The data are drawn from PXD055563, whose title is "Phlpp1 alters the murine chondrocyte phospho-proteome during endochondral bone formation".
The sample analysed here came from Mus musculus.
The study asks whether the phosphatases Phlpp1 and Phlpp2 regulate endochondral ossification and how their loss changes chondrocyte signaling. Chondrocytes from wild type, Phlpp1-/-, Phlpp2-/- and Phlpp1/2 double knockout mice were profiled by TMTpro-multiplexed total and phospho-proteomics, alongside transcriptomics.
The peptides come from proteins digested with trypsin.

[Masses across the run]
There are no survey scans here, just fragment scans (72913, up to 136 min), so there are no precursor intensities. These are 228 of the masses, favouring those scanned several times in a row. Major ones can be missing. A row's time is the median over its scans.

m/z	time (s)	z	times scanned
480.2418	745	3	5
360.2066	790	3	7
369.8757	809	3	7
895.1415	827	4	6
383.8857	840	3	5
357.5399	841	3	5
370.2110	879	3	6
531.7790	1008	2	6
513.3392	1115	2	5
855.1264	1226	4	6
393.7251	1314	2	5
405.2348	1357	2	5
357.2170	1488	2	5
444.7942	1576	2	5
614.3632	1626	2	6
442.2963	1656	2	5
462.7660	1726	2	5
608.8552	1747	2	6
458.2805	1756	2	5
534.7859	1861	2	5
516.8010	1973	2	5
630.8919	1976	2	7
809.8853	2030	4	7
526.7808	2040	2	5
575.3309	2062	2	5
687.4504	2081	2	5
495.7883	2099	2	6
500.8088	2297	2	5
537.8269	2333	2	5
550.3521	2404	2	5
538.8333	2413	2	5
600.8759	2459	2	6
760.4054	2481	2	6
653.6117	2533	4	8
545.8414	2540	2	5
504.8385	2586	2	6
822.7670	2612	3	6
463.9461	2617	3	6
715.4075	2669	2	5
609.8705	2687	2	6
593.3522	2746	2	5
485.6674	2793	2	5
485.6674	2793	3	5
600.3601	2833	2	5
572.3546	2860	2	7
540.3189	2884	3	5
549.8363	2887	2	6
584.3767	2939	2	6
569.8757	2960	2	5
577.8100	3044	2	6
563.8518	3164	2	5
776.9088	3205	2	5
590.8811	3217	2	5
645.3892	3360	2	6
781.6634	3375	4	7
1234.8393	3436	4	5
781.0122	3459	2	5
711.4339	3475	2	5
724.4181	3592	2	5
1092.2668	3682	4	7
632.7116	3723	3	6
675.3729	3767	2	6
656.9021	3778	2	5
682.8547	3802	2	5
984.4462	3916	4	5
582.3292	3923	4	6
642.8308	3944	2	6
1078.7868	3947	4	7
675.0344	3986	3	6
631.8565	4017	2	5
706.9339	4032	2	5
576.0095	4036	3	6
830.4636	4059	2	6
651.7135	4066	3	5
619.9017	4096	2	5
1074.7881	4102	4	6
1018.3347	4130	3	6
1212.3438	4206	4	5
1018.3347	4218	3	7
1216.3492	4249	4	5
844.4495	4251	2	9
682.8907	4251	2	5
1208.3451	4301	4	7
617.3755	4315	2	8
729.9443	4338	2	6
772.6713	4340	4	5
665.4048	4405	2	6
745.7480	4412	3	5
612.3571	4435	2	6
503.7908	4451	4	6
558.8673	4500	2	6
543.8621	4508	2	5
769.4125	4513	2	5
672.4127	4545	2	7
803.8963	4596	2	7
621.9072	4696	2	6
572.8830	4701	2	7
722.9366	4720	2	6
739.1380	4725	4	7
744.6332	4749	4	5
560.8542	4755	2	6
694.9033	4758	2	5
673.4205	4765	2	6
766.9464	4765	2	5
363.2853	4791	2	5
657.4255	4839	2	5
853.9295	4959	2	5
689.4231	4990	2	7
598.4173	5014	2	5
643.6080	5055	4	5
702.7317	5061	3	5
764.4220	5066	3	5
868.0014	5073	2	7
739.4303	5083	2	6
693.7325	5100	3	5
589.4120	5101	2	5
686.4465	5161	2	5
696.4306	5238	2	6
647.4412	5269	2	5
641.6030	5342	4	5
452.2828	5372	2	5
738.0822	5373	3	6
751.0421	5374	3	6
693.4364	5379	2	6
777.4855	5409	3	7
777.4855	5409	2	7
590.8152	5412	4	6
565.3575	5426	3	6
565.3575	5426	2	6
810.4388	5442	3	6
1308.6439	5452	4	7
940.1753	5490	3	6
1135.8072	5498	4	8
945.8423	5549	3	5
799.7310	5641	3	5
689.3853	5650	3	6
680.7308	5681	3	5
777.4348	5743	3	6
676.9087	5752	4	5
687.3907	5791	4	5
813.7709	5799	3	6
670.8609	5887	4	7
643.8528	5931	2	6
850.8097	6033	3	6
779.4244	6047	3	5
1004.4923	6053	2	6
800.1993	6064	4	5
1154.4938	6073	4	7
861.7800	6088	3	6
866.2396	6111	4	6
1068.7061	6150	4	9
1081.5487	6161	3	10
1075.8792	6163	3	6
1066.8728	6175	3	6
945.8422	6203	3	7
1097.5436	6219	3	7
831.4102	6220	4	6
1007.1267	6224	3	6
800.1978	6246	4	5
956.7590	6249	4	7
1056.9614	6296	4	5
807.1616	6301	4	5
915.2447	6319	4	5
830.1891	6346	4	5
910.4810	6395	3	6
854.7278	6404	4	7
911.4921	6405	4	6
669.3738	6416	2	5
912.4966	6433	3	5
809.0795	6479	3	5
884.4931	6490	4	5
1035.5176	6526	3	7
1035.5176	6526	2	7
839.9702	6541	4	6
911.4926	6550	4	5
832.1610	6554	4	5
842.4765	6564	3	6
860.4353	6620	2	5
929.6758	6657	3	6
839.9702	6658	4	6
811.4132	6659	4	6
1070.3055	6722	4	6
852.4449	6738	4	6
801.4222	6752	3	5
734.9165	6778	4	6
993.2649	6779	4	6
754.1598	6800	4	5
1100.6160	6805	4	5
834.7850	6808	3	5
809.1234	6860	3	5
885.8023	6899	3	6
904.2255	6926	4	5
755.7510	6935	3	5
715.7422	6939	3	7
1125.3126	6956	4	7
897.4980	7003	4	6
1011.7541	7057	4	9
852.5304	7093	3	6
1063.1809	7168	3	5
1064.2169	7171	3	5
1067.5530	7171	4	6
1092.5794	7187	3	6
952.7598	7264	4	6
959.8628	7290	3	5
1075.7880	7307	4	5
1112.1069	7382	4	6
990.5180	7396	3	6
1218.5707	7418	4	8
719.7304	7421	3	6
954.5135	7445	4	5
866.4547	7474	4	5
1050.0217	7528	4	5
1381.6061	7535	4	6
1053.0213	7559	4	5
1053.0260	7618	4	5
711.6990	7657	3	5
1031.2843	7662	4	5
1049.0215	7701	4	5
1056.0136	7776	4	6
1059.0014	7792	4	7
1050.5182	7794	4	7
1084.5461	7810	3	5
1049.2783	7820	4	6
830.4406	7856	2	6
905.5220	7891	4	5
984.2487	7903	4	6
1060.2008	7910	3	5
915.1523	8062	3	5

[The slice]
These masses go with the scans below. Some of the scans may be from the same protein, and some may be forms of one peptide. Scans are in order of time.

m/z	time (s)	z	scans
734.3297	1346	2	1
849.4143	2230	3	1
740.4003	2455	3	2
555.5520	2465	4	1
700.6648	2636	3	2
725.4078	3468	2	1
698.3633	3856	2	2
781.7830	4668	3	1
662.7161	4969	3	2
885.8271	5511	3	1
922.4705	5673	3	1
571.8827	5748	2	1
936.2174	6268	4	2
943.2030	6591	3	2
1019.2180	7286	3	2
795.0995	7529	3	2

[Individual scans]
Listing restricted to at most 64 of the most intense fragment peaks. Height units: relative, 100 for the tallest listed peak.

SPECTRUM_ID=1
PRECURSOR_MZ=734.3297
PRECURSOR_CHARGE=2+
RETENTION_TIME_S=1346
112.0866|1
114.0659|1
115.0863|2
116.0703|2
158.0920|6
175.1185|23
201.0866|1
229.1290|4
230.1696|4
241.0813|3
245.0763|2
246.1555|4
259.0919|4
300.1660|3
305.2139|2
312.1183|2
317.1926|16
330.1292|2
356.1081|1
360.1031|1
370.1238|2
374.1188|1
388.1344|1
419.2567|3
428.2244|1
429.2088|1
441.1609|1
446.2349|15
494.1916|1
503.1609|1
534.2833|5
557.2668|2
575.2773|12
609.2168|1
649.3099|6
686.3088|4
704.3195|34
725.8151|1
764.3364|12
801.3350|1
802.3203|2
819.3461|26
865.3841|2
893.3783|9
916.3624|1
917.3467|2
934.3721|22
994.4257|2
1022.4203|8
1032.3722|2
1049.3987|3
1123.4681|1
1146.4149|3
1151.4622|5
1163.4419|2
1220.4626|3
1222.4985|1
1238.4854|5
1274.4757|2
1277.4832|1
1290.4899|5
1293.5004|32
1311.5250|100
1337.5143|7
Fragment annotation: {"y1+": 175.12, "y2+": 246.16, "y3+": 317.19, "y4+": 446.23, "y5+": 575.28, "y6+": 704.32, "y7+": 819.35, "y8+": 934.37, "y9+": 1049.40, "b1+": 419.26, "b2+": 534.28, "b3+": 649.31, "b4+": 764.34, "b5+": 893.38, "b6+": 1022.42, "b7+": 1151.46, "b8+": 1222.50, "y1-NH3+": 158.09, "y2-NH3+": 229.13, "y3-NH3+": 300.17, "y4-H2O+": 428.22, "y4-NH3+": 429.21, "y5-H2O+": 557.27, "y6-H2O+": 686.31, "y7-H2O+": 801.34, "y7-NH3+": 802.32, "y8-H2O+": 916.36, "y8-NH3+": 917.35, "y9-NH3+": 1032.37, "a5+": 865.38, "a6+": 994.43, "a7+": 1123.47, "p-NH3++": 725.82, "internal EA": 201.09, "internal EE-H2O": 241.08, "internal DE": 245.08, "internal EE": 259.09, "internal EEA-H2O": 312.12, "internal EEA": 330.13, "internal DEE-H2O": 356.11, "internal DDE": 360.10, "internal EEE-H2O": 370.12, "internal DEE": 374.12, "internal EEE": 388.13, "internal DEEE": 503.16, "R-NH3 immonium": 112.09, "intact tag": 305.21}
Possible sequences: {"[TMTpro]-NDDDEEEAAR": "very high, 99%"}
Protein: Caldesmon 1 (Cald1, E9QA15)

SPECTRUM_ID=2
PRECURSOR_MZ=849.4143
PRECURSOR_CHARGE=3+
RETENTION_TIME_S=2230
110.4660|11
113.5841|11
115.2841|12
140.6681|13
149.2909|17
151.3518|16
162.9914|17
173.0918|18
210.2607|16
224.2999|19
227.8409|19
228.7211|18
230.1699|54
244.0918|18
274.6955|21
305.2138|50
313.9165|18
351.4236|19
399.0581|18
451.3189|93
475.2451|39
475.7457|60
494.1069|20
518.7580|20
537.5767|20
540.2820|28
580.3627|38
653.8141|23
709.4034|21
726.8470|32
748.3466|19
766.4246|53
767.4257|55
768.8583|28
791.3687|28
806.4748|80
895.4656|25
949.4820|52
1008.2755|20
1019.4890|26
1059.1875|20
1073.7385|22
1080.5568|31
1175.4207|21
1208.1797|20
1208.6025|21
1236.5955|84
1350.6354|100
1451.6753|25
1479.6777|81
Fragment annotation: {"y1+": 451.32, "y2+": 580.36, "y3+": 709.40, "y4+": 766.42, "y5+": 895.47, "b5+": 949.48, "b5++": 475.25, "b6++": 518.76, "b8+": 1236.60, "b9+": 1350.64, "b10+": 1479.68, "b6-NH3+": 1019.49, "a8+": 1208.60, "a10+": 1451.68, "intact tag": 305.21}
Possible sequences: {"[TMTpro]-RMQNDSAENETAEGEEK[TMTpro]": "very high, 99%"}
Protein: Caldesmon 1 (Cald1, E9QA15)

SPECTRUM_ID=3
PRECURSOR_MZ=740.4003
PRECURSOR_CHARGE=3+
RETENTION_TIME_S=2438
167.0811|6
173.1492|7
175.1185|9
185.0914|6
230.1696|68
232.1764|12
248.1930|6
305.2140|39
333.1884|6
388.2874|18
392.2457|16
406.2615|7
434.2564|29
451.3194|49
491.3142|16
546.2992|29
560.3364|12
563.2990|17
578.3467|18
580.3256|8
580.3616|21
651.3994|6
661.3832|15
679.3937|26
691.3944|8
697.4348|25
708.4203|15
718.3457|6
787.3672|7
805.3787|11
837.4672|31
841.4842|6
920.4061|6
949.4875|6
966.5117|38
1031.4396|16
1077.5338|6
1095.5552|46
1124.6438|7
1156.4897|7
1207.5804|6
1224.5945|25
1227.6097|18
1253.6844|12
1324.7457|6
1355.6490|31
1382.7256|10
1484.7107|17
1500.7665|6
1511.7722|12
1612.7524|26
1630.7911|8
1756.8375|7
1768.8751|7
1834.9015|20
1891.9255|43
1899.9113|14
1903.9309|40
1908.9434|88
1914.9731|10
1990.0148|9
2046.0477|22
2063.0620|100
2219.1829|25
Fragment annotation: {"y1+": 451.32, "y2+": 580.36, "y3+": 708.42, "y4+": 837.47, "y5+": 966.51, "y6+": 1095.56, "y7+": 1224.59, "b1+": 434.26, "b2+": 563.30, "b4+": 1124.64, "b5+": 1253.68, "b6+": 1382.73, "b7+": 1511.77, "b9+": 1768.88, "y3-NH3+": 691.39, "y5-NH3+": 949.49, "y6-H2O+": 1077.53, "a1+": 406.26, "p+": 2219.18, "intact tag": 305.21}
Possible sequences: {"[TMTpro]-EEK[TMTpro]EEEEQEK[TMTpro]": "very high, 99%"}
Protein: Caldesmon 1 (Cald1, E9QA15)

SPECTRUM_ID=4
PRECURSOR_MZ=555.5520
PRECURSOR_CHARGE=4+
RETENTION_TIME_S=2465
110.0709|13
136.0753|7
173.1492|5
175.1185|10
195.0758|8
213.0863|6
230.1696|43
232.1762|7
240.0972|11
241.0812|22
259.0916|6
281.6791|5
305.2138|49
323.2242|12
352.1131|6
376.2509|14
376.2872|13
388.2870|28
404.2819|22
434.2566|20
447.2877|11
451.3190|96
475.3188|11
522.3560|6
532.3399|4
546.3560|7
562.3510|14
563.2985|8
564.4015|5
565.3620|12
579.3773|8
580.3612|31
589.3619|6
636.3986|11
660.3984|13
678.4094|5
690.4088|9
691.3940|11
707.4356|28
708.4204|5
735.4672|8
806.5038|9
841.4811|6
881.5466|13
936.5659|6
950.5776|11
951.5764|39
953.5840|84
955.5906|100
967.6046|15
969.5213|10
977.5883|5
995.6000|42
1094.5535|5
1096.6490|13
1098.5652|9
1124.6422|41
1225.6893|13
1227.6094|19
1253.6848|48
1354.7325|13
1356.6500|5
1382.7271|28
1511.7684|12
The same neutral mass as scan 3, in a different charge state and at about the same time. Shared peaks include scan 3's b2+, b4+, b5+, b6+, b7+, y1+, y2+ and y3+.
Fragment annotation: {"y1+": 451.32, "y2+": 580.36, "y3+": 708.42, "b1+": 434.26, "b2+": 563.30, "b3+": 995.60, "b4+": 1124.64, "b5+": 1253.68, "b6+": 1382.73, "b7+": 1511.77, "y2-H2O+": 562.35, "y2-H2O++": 281.68, "y3-H2O+": 690.41, "y3-NH3+": 691.39, "b3-H2O+": 977.59, "a3+": 967.60, "a4+": 1096.65, "a5+": 1225.69, "a6+": 1354.73, "intact tag": 305.21}
Possible sequences: {"[TMTpro]-EEK[TMTpro]EEEEQEK[TMTpro]": "very high, 99%"}
Protein: Caldesmon 1 (Cald1, E9QA15)

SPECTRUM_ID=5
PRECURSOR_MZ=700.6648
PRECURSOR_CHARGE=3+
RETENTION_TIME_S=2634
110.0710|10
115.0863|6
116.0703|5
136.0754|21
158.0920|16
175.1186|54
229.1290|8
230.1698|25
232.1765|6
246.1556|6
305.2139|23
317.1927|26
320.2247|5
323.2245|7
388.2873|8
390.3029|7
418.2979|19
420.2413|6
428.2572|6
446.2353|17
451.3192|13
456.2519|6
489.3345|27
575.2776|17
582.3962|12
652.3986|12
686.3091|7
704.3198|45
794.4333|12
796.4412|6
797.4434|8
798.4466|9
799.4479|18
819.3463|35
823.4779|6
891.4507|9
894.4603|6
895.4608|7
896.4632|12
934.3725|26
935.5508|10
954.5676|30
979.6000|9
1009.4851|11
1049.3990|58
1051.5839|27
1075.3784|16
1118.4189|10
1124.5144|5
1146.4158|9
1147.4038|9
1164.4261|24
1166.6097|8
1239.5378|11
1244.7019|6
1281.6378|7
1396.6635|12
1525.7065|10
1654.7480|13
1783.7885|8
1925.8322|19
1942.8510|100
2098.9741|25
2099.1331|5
Compared with scan 1, the neutral mass is about 632.33 Da heavier. Shared peaks include scan 1's y2+, y3+, y4+, y5+, y6+, y7+, y8+ and y9+. Shifted by that mass: scan 1's b1+ to 1051.58 (b6+ here), b2+ to 1166.61 (b7+ here), b3+ to 1281.64 (b8+ here), b4+ to 1396.66 (b9+ here), b5+ to 1525.71 (b10+ here).
Fragment annotation: {"y1+": 175.12, "y2+": 246.16, "y3+": 317.19, "y4+": 446.24, "y5+": 575.28, "y6+": 704.32, "y7+": 819.35, "y8+": 934.37, "y9+": 1049.40, "y10+": 1164.43, "b1+": 418.30, "b2+": 489.33, "b3+": 652.40, "b6+": 1051.58, "b7+": 1166.61, "b8+": 1281.64, "b9+": 1396.66, "b10+": 1525.71, "b11+": 1654.75, "b12+": 1783.79, "y1-NH3+": 158.09, "y2-NH3+": 229.13, "y6-H2O+": 686.31, "y10-H2O+": 1146.42, "y10-NH3+": 1147.40, "a1+": 390.30, "Y immonium": 136.08, "intact tag": 305.21}
Possible sequences: {"[TMTpro]-IAYQRN[Deamidated]DDDEEEAAR": "very high, 99%"}
Protein: Caldesmon 1 (Cald1, E9QA15)

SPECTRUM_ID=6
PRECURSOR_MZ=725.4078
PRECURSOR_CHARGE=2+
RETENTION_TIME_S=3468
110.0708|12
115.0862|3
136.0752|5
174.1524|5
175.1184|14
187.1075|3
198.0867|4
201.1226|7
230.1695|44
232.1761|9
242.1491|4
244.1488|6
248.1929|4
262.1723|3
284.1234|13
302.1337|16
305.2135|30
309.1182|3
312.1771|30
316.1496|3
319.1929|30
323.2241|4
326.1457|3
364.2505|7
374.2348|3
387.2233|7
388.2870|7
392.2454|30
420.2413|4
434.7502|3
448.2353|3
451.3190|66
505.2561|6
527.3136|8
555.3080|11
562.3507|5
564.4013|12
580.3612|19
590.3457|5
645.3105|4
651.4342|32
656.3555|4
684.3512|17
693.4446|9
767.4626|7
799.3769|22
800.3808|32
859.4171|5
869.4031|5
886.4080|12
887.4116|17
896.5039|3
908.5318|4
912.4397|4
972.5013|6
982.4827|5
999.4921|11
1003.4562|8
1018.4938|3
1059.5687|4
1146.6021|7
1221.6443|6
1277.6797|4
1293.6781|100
Fragment annotation: {"y1+": 451.32, "y2+": 564.40, "y3+": 651.43, "b1+": 392.25, "b2+": 555.31, "b3+": 684.35, "b4+": 799.38, "b5+": 886.41, "b6+": 999.49, "a1+": 364.25, "a2+": 527.31, "a3+": 656.36, "internal DSI": 316.15, "Y immonium": 136.08, "intact tag": 305.21}
Possible sequences: {"[TMTpro]-SYEDSIK[TMTpro]": "very high, 99%"}
Protein: Replication protein A 70 kDa DNA-binding subunit (Rpa1, Q8VEE4)

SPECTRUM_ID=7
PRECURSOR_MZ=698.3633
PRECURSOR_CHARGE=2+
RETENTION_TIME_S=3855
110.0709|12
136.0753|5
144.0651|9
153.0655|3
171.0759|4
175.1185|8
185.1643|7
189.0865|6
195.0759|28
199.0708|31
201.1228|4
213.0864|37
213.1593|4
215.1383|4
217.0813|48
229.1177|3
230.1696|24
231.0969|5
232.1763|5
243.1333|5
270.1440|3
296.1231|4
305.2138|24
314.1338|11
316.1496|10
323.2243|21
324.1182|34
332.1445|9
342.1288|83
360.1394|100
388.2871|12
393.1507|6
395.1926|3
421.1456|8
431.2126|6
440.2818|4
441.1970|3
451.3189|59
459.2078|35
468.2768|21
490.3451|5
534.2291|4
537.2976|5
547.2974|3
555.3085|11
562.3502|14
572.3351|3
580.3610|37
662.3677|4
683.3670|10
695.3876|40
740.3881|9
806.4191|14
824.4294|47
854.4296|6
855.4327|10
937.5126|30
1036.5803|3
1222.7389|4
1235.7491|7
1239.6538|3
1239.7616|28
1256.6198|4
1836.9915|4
Fragment annotation: {"y1+": 451.32, "y2+": 580.36, "y3+": 695.39, "y4+": 824.43, "y5+": 937.51, "y6+": 1036.58, "b1+": 144.07, "b2+": 231.10, "b3+": 360.14, "b4+": 459.21, "y2-H2O+": 562.35, "y4-H2O+": 806.42, "b2-H2O+": 213.09, "b3-H2O+": 342.13, "b4-H2O+": 441.20, "a3+": 332.14, "a4+": 431.21, "internal VI-CO": 185.16, "internal SE-CO": 189.09, "internal SE-H2O": 199.07, "internal EV-CO": 201.12, "internal VI": 213.16, "internal IE-CO": 215.14, "internal SE": 217.08, "internal EV": 229.12, "internal IE": 243.13, "internal SEV": 316.15, "intact tag": 305.21}
Possible sequences: {"[Acetyl]-TSEVIEDEK[TMTpro]": "very high, 99%"}
Protein: N-terminal Xaa-Pro-Lys N-methyltransferase 1 (Ntmt1, Q8R2U4)

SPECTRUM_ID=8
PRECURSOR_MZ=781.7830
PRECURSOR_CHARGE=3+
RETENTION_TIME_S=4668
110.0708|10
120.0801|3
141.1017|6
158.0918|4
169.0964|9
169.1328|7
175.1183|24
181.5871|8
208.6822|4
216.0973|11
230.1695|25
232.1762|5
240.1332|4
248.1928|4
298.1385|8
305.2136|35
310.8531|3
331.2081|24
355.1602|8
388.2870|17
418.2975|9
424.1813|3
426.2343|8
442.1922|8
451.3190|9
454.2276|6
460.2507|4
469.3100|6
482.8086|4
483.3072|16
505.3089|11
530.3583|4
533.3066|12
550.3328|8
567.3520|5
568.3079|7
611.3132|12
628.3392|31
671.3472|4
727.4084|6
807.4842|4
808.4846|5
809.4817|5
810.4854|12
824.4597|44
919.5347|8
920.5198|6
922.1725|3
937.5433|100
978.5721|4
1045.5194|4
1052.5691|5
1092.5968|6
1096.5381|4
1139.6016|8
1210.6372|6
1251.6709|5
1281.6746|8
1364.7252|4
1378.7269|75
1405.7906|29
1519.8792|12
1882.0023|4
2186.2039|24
Fragment annotation: {"y1+": 175.12, "y3+": 331.21, "y4+": 460.25, "y6+": 628.34, "y7+": 727.41, "y8+": 824.46, "y9+": 937.54, "y10+": 1052.57, "y11+": 1139.60, "y12+": 1210.64, "y13+": 1281.67, "y14+": 1378.73, "b2+": 533.31, "b3++": 483.31, "b5++": 567.35, "b9+": 1519.88, "y1-NH3+": 158.09, "y6-NH3+": 611.31, "y9-H2O+": 919.53, "y9-NH3+": 920.52, "a2+": 505.31, "internal PA-CO": 141.10, "internal PA": 169.10, "internal PAA": 240.13, "internal PAE": 298.14, "internal PAEG": 355.16, "internal PAASD": 442.19, "internal PAEGV": 454.23, "internal K[TMTpro]P": 530.36, "intact tag": 305.21}
Possible sequences: {"[TMTpro]-PMK[TMTpro]PAASDLPVPAEGVR": "very high, 99%"}
Protein: Caldesmon 1 (Cald1, E9QA15)

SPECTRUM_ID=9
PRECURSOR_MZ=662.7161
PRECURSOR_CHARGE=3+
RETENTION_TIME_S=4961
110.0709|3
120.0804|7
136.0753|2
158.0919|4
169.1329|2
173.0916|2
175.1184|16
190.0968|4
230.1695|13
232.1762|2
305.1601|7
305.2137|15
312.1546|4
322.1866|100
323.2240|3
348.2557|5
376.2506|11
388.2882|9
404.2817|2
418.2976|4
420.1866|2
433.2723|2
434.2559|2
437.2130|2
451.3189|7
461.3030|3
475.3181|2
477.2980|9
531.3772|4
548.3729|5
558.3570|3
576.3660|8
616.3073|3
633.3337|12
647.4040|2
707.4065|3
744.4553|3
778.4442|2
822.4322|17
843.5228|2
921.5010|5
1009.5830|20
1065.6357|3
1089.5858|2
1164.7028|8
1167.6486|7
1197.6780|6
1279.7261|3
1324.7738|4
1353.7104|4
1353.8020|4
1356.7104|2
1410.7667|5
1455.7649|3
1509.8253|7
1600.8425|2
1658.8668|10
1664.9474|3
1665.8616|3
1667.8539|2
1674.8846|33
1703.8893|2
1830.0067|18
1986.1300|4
Fragment annotation: {"y1+": 175.12, "y2+": 322.19, "y3+": 437.21, "y5+": 633.33, "y6+": 1065.64, "y7+": 1164.70, "y8+": 1279.73, "y9+": 1410.77, "y10+": 1509.83, "b1+": 376.25, "b2+": 477.30, "b3+": 576.37, "b4+": 707.41, "b5+": 822.43, "b6+": 921.50, "b7+": 1353.80, "b10+": 1664.95, "y1-NH3+": 158.09, "y2-NH3+": 305.16, "y3-NH3+": 420.19, "y5-NH3+": 616.31, "b3-H2O+": 558.36, "a1+": 348.26, "a3+": 548.37, "p+": 1986.13, "internal PVD": 312.15, "internal DVK[TMTpro]": 647.40, "internal DVK[TMTpro]P": 744.46, "internal MDVK[TMTpro]": 778.44, "F immonium": 120.08, "intact tag": 305.21}
Possible sequences: {"[TMTpro]-ATVMDVK[TMTpro]PVDFR": "very high, 99%"}
Protein: Replication protein A 70 kDa DNA-binding subunit (Rpa1, Q8VEE4)

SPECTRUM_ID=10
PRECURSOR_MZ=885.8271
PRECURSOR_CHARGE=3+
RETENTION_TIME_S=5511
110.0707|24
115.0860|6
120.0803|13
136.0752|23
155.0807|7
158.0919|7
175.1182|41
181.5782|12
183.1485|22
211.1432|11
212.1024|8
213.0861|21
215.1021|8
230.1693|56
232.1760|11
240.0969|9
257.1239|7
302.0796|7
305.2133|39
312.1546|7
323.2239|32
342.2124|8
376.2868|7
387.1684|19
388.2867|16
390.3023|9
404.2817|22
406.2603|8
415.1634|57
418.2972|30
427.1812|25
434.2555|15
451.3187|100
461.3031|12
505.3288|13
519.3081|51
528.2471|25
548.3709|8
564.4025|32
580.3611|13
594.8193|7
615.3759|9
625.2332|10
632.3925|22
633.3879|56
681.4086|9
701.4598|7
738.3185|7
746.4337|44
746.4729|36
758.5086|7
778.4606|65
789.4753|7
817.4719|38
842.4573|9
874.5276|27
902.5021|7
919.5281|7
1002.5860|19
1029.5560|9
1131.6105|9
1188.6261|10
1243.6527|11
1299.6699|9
Fragment annotation: {"y1+": 451.32, "y2+": 580.36, "y3+": 681.41, "y4+": 778.46, "b1+": 418.30, "b2+": 505.33, "b3+": 633.39, "b4+": 746.47, "b5+": 874.53, "b6+": 1002.59, "b3-H2O+": 615.38, "a1+": 390.30, "Y immonium": 136.08, "intact tag": 305.21}
Possible sequences: {"[TMTpro]-ISQIQQLNQM[Oxidation]PLYPTEK[TMTpro]": "very high, 99%"}
Protein: RNA helicase aquarius (Aqr, Q8CFQ3)

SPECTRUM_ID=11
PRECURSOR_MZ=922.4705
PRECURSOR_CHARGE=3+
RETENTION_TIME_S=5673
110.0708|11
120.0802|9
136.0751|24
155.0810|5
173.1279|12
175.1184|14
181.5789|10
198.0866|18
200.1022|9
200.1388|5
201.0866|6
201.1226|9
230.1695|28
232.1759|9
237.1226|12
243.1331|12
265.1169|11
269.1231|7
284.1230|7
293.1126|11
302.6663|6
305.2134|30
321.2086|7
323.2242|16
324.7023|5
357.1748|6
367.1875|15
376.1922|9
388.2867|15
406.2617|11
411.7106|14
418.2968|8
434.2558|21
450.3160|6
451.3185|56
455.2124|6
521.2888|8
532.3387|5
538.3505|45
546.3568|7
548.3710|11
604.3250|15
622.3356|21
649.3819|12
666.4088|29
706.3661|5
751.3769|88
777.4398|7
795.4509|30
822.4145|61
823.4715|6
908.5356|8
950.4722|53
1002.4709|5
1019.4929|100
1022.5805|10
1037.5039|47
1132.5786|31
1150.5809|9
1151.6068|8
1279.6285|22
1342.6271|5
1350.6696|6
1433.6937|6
Fragment annotation: {"y1+": 451.32, "y2+": 538.35, "y3+": 666.41, "y4+": 795.45, "y5+": 908.54, "y6+": 1022.58, "b1+": 434.26, "b2+": 521.29, "b3+": 622.34, "b4+": 751.38, "b5+": 822.41, "b6+": 950.47, "b7+": 1037.50, "b8+": 1150.58, "b9+": 1279.63, "b10+": 1350.67, "y3-NH3+": 649.38, "y3-H2O++": 324.70, "y4-H2O+": 777.44, "b3-H2O+": 604.33, "b7-H2O+": 1019.49, "b8-H2O+": 1132.58, "b11-H2O+": 1433.69, "a1+": 406.26, "internal SL-CO": 173.13, "internal AQ": 200.10, "internal EA": 201.09, "internal SL": 201.12, "internal TY-CO": 237.12, "internal LE": 243.13, "internal TY": 265.12, "internal YE": 293.11, "internal ENL": 357.17, "Y immonium": 136.08, "intact tag": 305.21}
Possible sequences: {"[TMTpro]-ESTEAQSLEATYENLEQSK[TMTpro]": "very high, 99%"}
Protein: a variant or close relative of Melanoma inhibitory activity protein 2 (Mia2, Q91ZV0)

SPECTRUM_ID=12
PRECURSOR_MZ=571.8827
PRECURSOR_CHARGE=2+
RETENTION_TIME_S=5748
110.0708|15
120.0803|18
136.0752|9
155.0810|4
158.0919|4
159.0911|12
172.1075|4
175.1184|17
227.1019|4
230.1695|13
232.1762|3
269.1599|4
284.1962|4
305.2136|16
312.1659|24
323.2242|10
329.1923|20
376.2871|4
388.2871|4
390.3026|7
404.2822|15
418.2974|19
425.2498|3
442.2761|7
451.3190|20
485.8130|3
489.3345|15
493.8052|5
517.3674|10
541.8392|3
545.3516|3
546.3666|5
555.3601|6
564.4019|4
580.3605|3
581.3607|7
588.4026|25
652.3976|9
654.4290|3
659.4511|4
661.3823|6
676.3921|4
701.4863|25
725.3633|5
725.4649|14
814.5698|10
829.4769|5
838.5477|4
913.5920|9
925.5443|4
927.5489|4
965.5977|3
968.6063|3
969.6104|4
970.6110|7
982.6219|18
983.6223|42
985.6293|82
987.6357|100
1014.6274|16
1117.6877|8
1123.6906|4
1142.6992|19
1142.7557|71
Fragment annotation: {"y1+": 175.12, "y3+": 329.19, "y4+": 442.28, "y5+": 555.36, "y6+": 654.43, "y7+": 725.46, "b1+": 418.30, "b2+": 489.33, "b3+": 588.40, "b4+": 701.49, "b5+": 814.57, "y1-NH3+": 158.09, "y3-NH3+": 312.17, "y4-NH3+": 425.25, "a1+": 390.30, "p+": 1142.76, "internal AVL": 284.20, "intact tag": 305.21}
Possible sequences: {"[TMTpro]-LAVLLPGR": "very high, 99%"}
Protein: Activating signal cointegrator 1 (Trip4, Q9QXN3)

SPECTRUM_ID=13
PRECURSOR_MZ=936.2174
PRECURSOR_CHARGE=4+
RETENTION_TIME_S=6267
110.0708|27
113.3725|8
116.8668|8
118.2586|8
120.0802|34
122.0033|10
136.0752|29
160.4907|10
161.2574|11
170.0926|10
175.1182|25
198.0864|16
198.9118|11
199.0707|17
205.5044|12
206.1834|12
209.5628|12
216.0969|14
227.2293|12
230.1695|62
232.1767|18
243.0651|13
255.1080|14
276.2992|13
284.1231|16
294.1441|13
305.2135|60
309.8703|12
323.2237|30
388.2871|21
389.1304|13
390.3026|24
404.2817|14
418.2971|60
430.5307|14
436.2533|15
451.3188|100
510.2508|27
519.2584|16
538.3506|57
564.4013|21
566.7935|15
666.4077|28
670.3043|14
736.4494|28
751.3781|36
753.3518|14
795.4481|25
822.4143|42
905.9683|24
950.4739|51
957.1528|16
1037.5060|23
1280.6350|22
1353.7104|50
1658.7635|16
Fragment annotation: {"y1+": 451.32, "y2+": 538.35, "y3+": 666.41, "y4+": 795.45, "b4+": 751.38, "b5+": 822.41, "b6+": 950.47, "b7+": 1037.51, "F immonium": 120.08, "Y immonium": 136.08, "intact tag": 305.21}
Possible sequences: {"[TMTpro]-ESTEAQSLEFVEGSQISEATYENLEQSK[TMTpro]": "high, 90%"}
Protein: Melanoma inhibitory activity protein 2 (Mia2, Q91ZV0)

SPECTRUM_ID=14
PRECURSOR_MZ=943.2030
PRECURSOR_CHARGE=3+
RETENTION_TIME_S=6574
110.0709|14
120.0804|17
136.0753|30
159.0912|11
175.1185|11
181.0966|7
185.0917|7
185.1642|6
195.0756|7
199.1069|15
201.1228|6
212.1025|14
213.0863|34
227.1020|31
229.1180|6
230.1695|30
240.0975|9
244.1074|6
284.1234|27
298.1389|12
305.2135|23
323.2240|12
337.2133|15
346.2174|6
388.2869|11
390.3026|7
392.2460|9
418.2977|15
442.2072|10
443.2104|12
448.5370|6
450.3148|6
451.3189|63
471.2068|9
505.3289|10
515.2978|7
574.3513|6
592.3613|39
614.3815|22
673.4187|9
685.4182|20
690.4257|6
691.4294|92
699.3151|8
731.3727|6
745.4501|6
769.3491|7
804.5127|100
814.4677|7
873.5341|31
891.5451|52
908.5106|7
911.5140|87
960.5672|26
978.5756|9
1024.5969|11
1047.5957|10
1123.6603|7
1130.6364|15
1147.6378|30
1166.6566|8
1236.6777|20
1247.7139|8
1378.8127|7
Fragment annotation: {"y1+": 451.32, "y2+": 614.38, "y3+": 685.42, "y4+": 814.47, "y5+": 911.51, "y6+": 1024.60, "y8+": 1236.68, "b1+": 392.25, "b2+": 505.33, "b3+": 592.36, "b4+": 691.43, "b5+": 804.51, "b6+": 891.55, "b7+": 978.58, "b9+": 1166.66, "b11+": 1378.81, "b3-H2O+": 574.35, "b4-H2O+": 673.42, "b6-H2O+": 873.53, "b7-H2O+": 960.57, "b8-H2O+": 1047.60, "b10-H2O+": 1247.71, "internal PD-CO": 185.09, "internal PE-CO": 199.11, "internal LS": 201.12, "internal NP": 212.10, "internal PD": 213.09, "internal PE": 227.10, "internal DI": 229.12, "internal PEA": 298.14, "Y immonium": 136.08, "intact tag": 305.21}
Possible sequences: {"[TMTpro]-SLSVLSSSTVIVNPDIPEAYK[TMTpro]": "very high, 99%"}
Protein: Replication protein A 70 kDa DNA-binding subunit (Rpa1, Q8VEE4)

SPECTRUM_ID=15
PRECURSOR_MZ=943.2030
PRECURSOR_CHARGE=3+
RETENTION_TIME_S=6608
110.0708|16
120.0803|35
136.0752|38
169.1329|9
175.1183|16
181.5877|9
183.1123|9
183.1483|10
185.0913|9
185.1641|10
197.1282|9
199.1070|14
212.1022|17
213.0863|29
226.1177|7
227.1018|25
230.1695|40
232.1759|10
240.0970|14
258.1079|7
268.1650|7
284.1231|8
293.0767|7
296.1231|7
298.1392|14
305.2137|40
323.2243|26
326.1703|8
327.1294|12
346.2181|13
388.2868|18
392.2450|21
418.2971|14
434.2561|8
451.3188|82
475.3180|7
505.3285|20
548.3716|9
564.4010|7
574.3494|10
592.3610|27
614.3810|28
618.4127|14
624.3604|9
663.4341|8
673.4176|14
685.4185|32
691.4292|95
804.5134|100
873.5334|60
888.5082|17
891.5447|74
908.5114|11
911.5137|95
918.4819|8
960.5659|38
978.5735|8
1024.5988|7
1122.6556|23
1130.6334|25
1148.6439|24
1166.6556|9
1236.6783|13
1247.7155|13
Same precursor as scan 14. Shared peaks include that scan's b7+, b9+, y1+, y2+, y3+, y5+, y6+ and y8+.
Fragment annotation: {"y1+": 451.32, "y2+": 614.38, "y3+": 685.42, "y5+": 911.51, "y6+": 1024.60, "y8+": 1236.68, "b1+": 392.25, "b2+": 505.33, "b3+": 592.36, "b4+": 691.43, "b5+": 804.51, "b6+": 891.54, "b7+": 978.57, "b9+": 1166.66, "b3-H2O+": 574.35, "b4-H2O+": 673.42, "b6-H2O+": 873.53, "b7-H2O+": 960.57, "b9-H2O+": 1148.64, "b10-H2O+": 1247.72, "a4+": 663.43, "internal PD-CO": 185.09, "internal PE-CO": 199.11, "internal NP": 212.10, "internal PD": 213.09, "internal PE": 227.10, "internal PEA": 298.14, "internal PDI": 326.17, "internal NPD": 327.13, "Y immonium": 136.08, "intact tag": 305.21}
Possible sequences: {"[TMTpro]-SLSVLSSSTVIVNPDIPEAYK[TMTpro]": "very high, 99%"}
Protein: Replication protein A 70 kDa DNA-binding subunit (Rpa1, Q8VEE4)

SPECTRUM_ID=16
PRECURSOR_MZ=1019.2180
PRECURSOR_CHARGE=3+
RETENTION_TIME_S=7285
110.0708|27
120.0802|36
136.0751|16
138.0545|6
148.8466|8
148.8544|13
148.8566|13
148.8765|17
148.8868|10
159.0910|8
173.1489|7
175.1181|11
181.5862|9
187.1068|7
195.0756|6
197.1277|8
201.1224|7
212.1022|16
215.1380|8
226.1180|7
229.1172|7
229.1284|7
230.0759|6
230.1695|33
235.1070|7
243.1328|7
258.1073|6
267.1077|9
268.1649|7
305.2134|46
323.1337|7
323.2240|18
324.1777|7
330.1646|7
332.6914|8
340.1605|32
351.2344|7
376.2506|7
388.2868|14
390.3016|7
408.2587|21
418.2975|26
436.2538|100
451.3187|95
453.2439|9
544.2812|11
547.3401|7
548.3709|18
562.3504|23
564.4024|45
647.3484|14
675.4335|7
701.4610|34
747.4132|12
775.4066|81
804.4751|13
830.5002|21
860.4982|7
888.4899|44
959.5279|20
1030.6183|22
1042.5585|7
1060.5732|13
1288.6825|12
Fragment annotation: {"y1+": 451.32, "y2+": 564.40, "y3+": 701.46, "y3++": 351.23, "y4+": 830.50, "y6+": 1030.62, "b1+": 436.25, "b3+": 647.35, "b4+": 775.41, "b5+": 888.49, "b6+": 959.53, "b7+": 1060.57, "b9+": 1288.68, "b7-H2O+": 1042.56, "a1+": 408.26, "a4+": 747.41, "a5+": 860.50, "internal TL-H2O": 197.13, "internal LS": 201.12, "internal PN": 212.10, "internal TL": 215.14, "internal LD": 229.12, "internal ND": 230.08, "internal IE": 243.13, "internal EH": 267.11, "internal TLD": 330.16, "internal PNQ": 340.16, "internal PNQI": 453.24, "H immonium": 110.07, "F immonium": 120.08, "intact tag": 305.21}
Possible sequences: {"[TMTpro]-MPNQIATLDFNDTFLSIEHLK[TMTpro]": "very high, 99%"}
Protein: RNA helicase aquarius (Aqr, Q8CFQ3)

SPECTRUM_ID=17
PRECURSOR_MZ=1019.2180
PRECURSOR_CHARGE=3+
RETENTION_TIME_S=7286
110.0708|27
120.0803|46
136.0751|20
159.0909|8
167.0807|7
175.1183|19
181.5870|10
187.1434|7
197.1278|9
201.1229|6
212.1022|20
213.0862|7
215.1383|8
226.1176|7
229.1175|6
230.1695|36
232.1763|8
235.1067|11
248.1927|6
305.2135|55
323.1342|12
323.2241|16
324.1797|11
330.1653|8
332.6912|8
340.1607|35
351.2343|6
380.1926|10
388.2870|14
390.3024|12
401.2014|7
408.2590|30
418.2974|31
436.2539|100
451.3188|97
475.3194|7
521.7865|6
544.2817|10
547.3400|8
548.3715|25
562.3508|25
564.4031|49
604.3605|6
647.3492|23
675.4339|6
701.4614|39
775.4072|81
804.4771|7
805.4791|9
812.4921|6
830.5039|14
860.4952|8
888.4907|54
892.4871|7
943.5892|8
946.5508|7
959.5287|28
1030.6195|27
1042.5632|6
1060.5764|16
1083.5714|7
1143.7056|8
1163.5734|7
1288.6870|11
The same precursor as scan 16 and at about the same time. Recurring here: that scan's b7+, b9+, y1+, y2+, y3+, y3++, y4+ and y6+.
Fragment annotation: {"y1+": 451.32, "y2+": 564.40, "y3+": 701.46, "y3++": 351.23, "y4+": 830.50, "y5+": 943.59, "y6+": 1030.62, "y7+": 1143.71, "b1+": 436.25, "b3+": 647.35, "b4+": 775.41, "b5+": 888.49, "b6+": 959.53, "b7+": 1060.58, "b9+": 1288.69, "y4-H2O+": 812.49, "b7-H2O+": 1042.56, "a1+": 408.26, "a5+": 860.50, "internal TL-CO": 187.14, "internal TL-H2O": 197.13, "internal LS": 201.12, "internal PN": 212.10, "internal TL": 215.14, "internal LD": 229.12, "internal TLD": 330.17, "internal PNQ": 340.16, "internal IEH": 380.19, "internal ATLD": 401.20, "H immonium": 110.07, "F immonium": 120.08, "intact tag": 305.21}
Possible sequences: {"[TMTpro]-MPNQIATLDFNDTFLSIEHLK[TMTpro]": "very high, 99%"}
Protein: RNA helicase aquarius (Aqr, Q8CFQ3)

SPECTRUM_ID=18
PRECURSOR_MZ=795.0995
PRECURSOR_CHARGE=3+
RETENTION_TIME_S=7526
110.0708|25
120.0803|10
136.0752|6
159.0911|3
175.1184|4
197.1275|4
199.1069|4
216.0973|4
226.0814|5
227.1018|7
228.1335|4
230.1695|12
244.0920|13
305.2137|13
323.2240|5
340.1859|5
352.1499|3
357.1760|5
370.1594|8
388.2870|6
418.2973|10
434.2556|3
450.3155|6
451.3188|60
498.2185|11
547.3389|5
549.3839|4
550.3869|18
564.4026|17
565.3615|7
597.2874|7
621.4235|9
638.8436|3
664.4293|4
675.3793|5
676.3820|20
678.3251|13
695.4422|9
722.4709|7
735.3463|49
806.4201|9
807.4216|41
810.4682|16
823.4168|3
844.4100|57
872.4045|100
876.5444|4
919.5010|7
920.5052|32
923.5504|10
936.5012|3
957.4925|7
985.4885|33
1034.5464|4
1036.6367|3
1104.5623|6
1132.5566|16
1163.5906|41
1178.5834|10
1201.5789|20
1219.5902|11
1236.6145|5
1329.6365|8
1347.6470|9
Fragment annotation: {"y1+": 451.32, "y2+": 564.40, "y3+": 695.44, "y4+": 810.47, "y5+": 923.55, "y6+": 1036.64, "b1+": 434.26, "b3+": 678.33, "b4+": 735.35, "b5+": 872.40, "b6+": 985.49, "b7+": 1132.56, "b8+": 1219.59, "b9+": 1347.65, "b8-H2O+": 1201.58, "b9-H2O+": 1329.64, "a5+": 844.41, "a6+": 957.49, "a7+": 1104.56, "internal SQ": 216.10, "H immonium": 110.07, "F immonium": 120.08, "intact tag": 305.21}
Possible sequences: {"[TMTpro]-EEDGHLFSQLLDMLK[TMTpro]": "very high, 99%"}
Protein: RNA helicase aquarius (Aqr, Q8CFQ3)

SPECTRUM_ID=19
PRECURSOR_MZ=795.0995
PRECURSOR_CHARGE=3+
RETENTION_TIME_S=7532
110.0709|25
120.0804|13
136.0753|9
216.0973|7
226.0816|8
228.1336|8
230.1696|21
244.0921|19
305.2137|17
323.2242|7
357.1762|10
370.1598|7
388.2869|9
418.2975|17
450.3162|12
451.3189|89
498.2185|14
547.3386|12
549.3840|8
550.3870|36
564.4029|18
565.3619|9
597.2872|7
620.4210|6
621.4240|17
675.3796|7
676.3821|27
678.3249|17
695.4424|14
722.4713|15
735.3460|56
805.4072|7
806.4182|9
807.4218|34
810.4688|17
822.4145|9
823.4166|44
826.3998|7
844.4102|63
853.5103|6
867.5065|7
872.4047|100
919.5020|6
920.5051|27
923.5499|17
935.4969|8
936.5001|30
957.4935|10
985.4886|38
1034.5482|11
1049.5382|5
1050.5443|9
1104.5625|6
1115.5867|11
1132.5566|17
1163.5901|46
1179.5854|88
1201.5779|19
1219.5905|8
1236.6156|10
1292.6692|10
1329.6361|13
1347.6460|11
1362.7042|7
The same precursor as scan 18 and at about the same time. Recurring here: scan 18's b7+, b8+, b9+, y1+, y2+, y3+, y4+ and y5+.
Fragment annotation: {"y1+": 451.32, "y2+": 564.40, "y3+": 695.44, "y4+": 810.47, "y5+": 923.55, "b3+": 678.32, "b4+": 735.35, "b5+": 872.40, "b6+": 985.49, "b7+": 1132.56, "b8+": 1219.59, "b9+": 1347.65, "b8-H2O+": 1201.58, "b9-H2O+": 1329.64, "a5+": 844.41, "a6+": 957.49, "a7+": 1104.56, "H immonium": 110.07, "F immonium": 120.08, "intact tag": 305.21}
Possible sequences: {"[TMTpro]-EEDGHLFSQLLDMLK[TMTpro]": "very high, 99%"}
Protein: RNA helicase aquarius (Aqr, Q8CFQ3)

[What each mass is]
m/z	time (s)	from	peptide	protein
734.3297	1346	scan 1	[TMTpro]-NDDDEEEAAR	Cald1
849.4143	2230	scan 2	[TMTpro]-RMQNDSAENETAEGEEK[TMTpro]	Cald1
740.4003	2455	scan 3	[TMTpro]-EEK[TMTpro]EEEEQEK[TMTpro]	Cald1
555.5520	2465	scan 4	[TMTpro]-EEK[TMTpro]EEEEQEK[TMTpro]	Cald1
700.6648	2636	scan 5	[TMTpro]-IAYQRN[Deamidated]DDDEEEAAR	Cald1
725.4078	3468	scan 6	[TMTpro]-SYEDSIK[TMTpro]	Rpa1
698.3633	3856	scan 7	[Acetyl]-TSEVIEDEK[TMTpro]	Ntmt1
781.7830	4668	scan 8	[TMTpro]-PMK[TMTpro]PAASDLPVPAEGVR	Cald1
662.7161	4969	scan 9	[TMTpro]-ATVMDVK[TMTpro]PVDFR	Rpa1
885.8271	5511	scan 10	[TMTpro]-ISQIQQLNQM[Oxidation]PLYPTEK[TMTpro]	Aqr
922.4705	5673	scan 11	[TMTpro]-ESTEAQSLEATYENLEQSK[TMTpro]	a variant or close relative of Mia2
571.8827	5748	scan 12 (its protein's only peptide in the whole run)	[TMTpro]-LAVLLPGR	Trip4 (rests on one peptide)
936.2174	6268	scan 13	[TMTpro]-ESTEAQSLEFVEGSQISEATYENLEQSK[TMTpro]	Mia2
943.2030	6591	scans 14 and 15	[TMTpro]-SLSVLSSSTVIVNPDIPEAYK[TMTpro]	Rpa1
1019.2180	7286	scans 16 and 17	[TMTpro]-MPNQIATLDFNDTFLSIEHLK[TMTpro]	Aqr
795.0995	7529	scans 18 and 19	[TMTpro]-EEDGHLFSQLLDMLK[TMTpro]	Aqr

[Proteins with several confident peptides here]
- Scans 1, 2, 3, 4, 5 and 8: 5 peptides of Caldesmon 1 (Cald1, E9QA15). These scans cover residues 25-39, 136-152, 186-195 and 669-685 of its 768 residues.
- Scans 6, 9, 14 and 15: 3 peptides of Replication protein A 70 kDa DNA-binding subunit (Rpa1, Q8VEE4). These scans cover residues 334-340, 399-419 and 598-609 of its 623 residues.
- Scans 10, 16, 17, 18 and 19: 3 peptides of RNA helicase aquarius (Aqr, Q8CFQ3). These scans cover residues 292-306, 415-431 and 705-725 of its 1481 residues.
- Scans 11 and 13: 2 peptides of Melanoma inhibitory activity protein 2 (Mia2, Q91ZV0) or of its close relatives.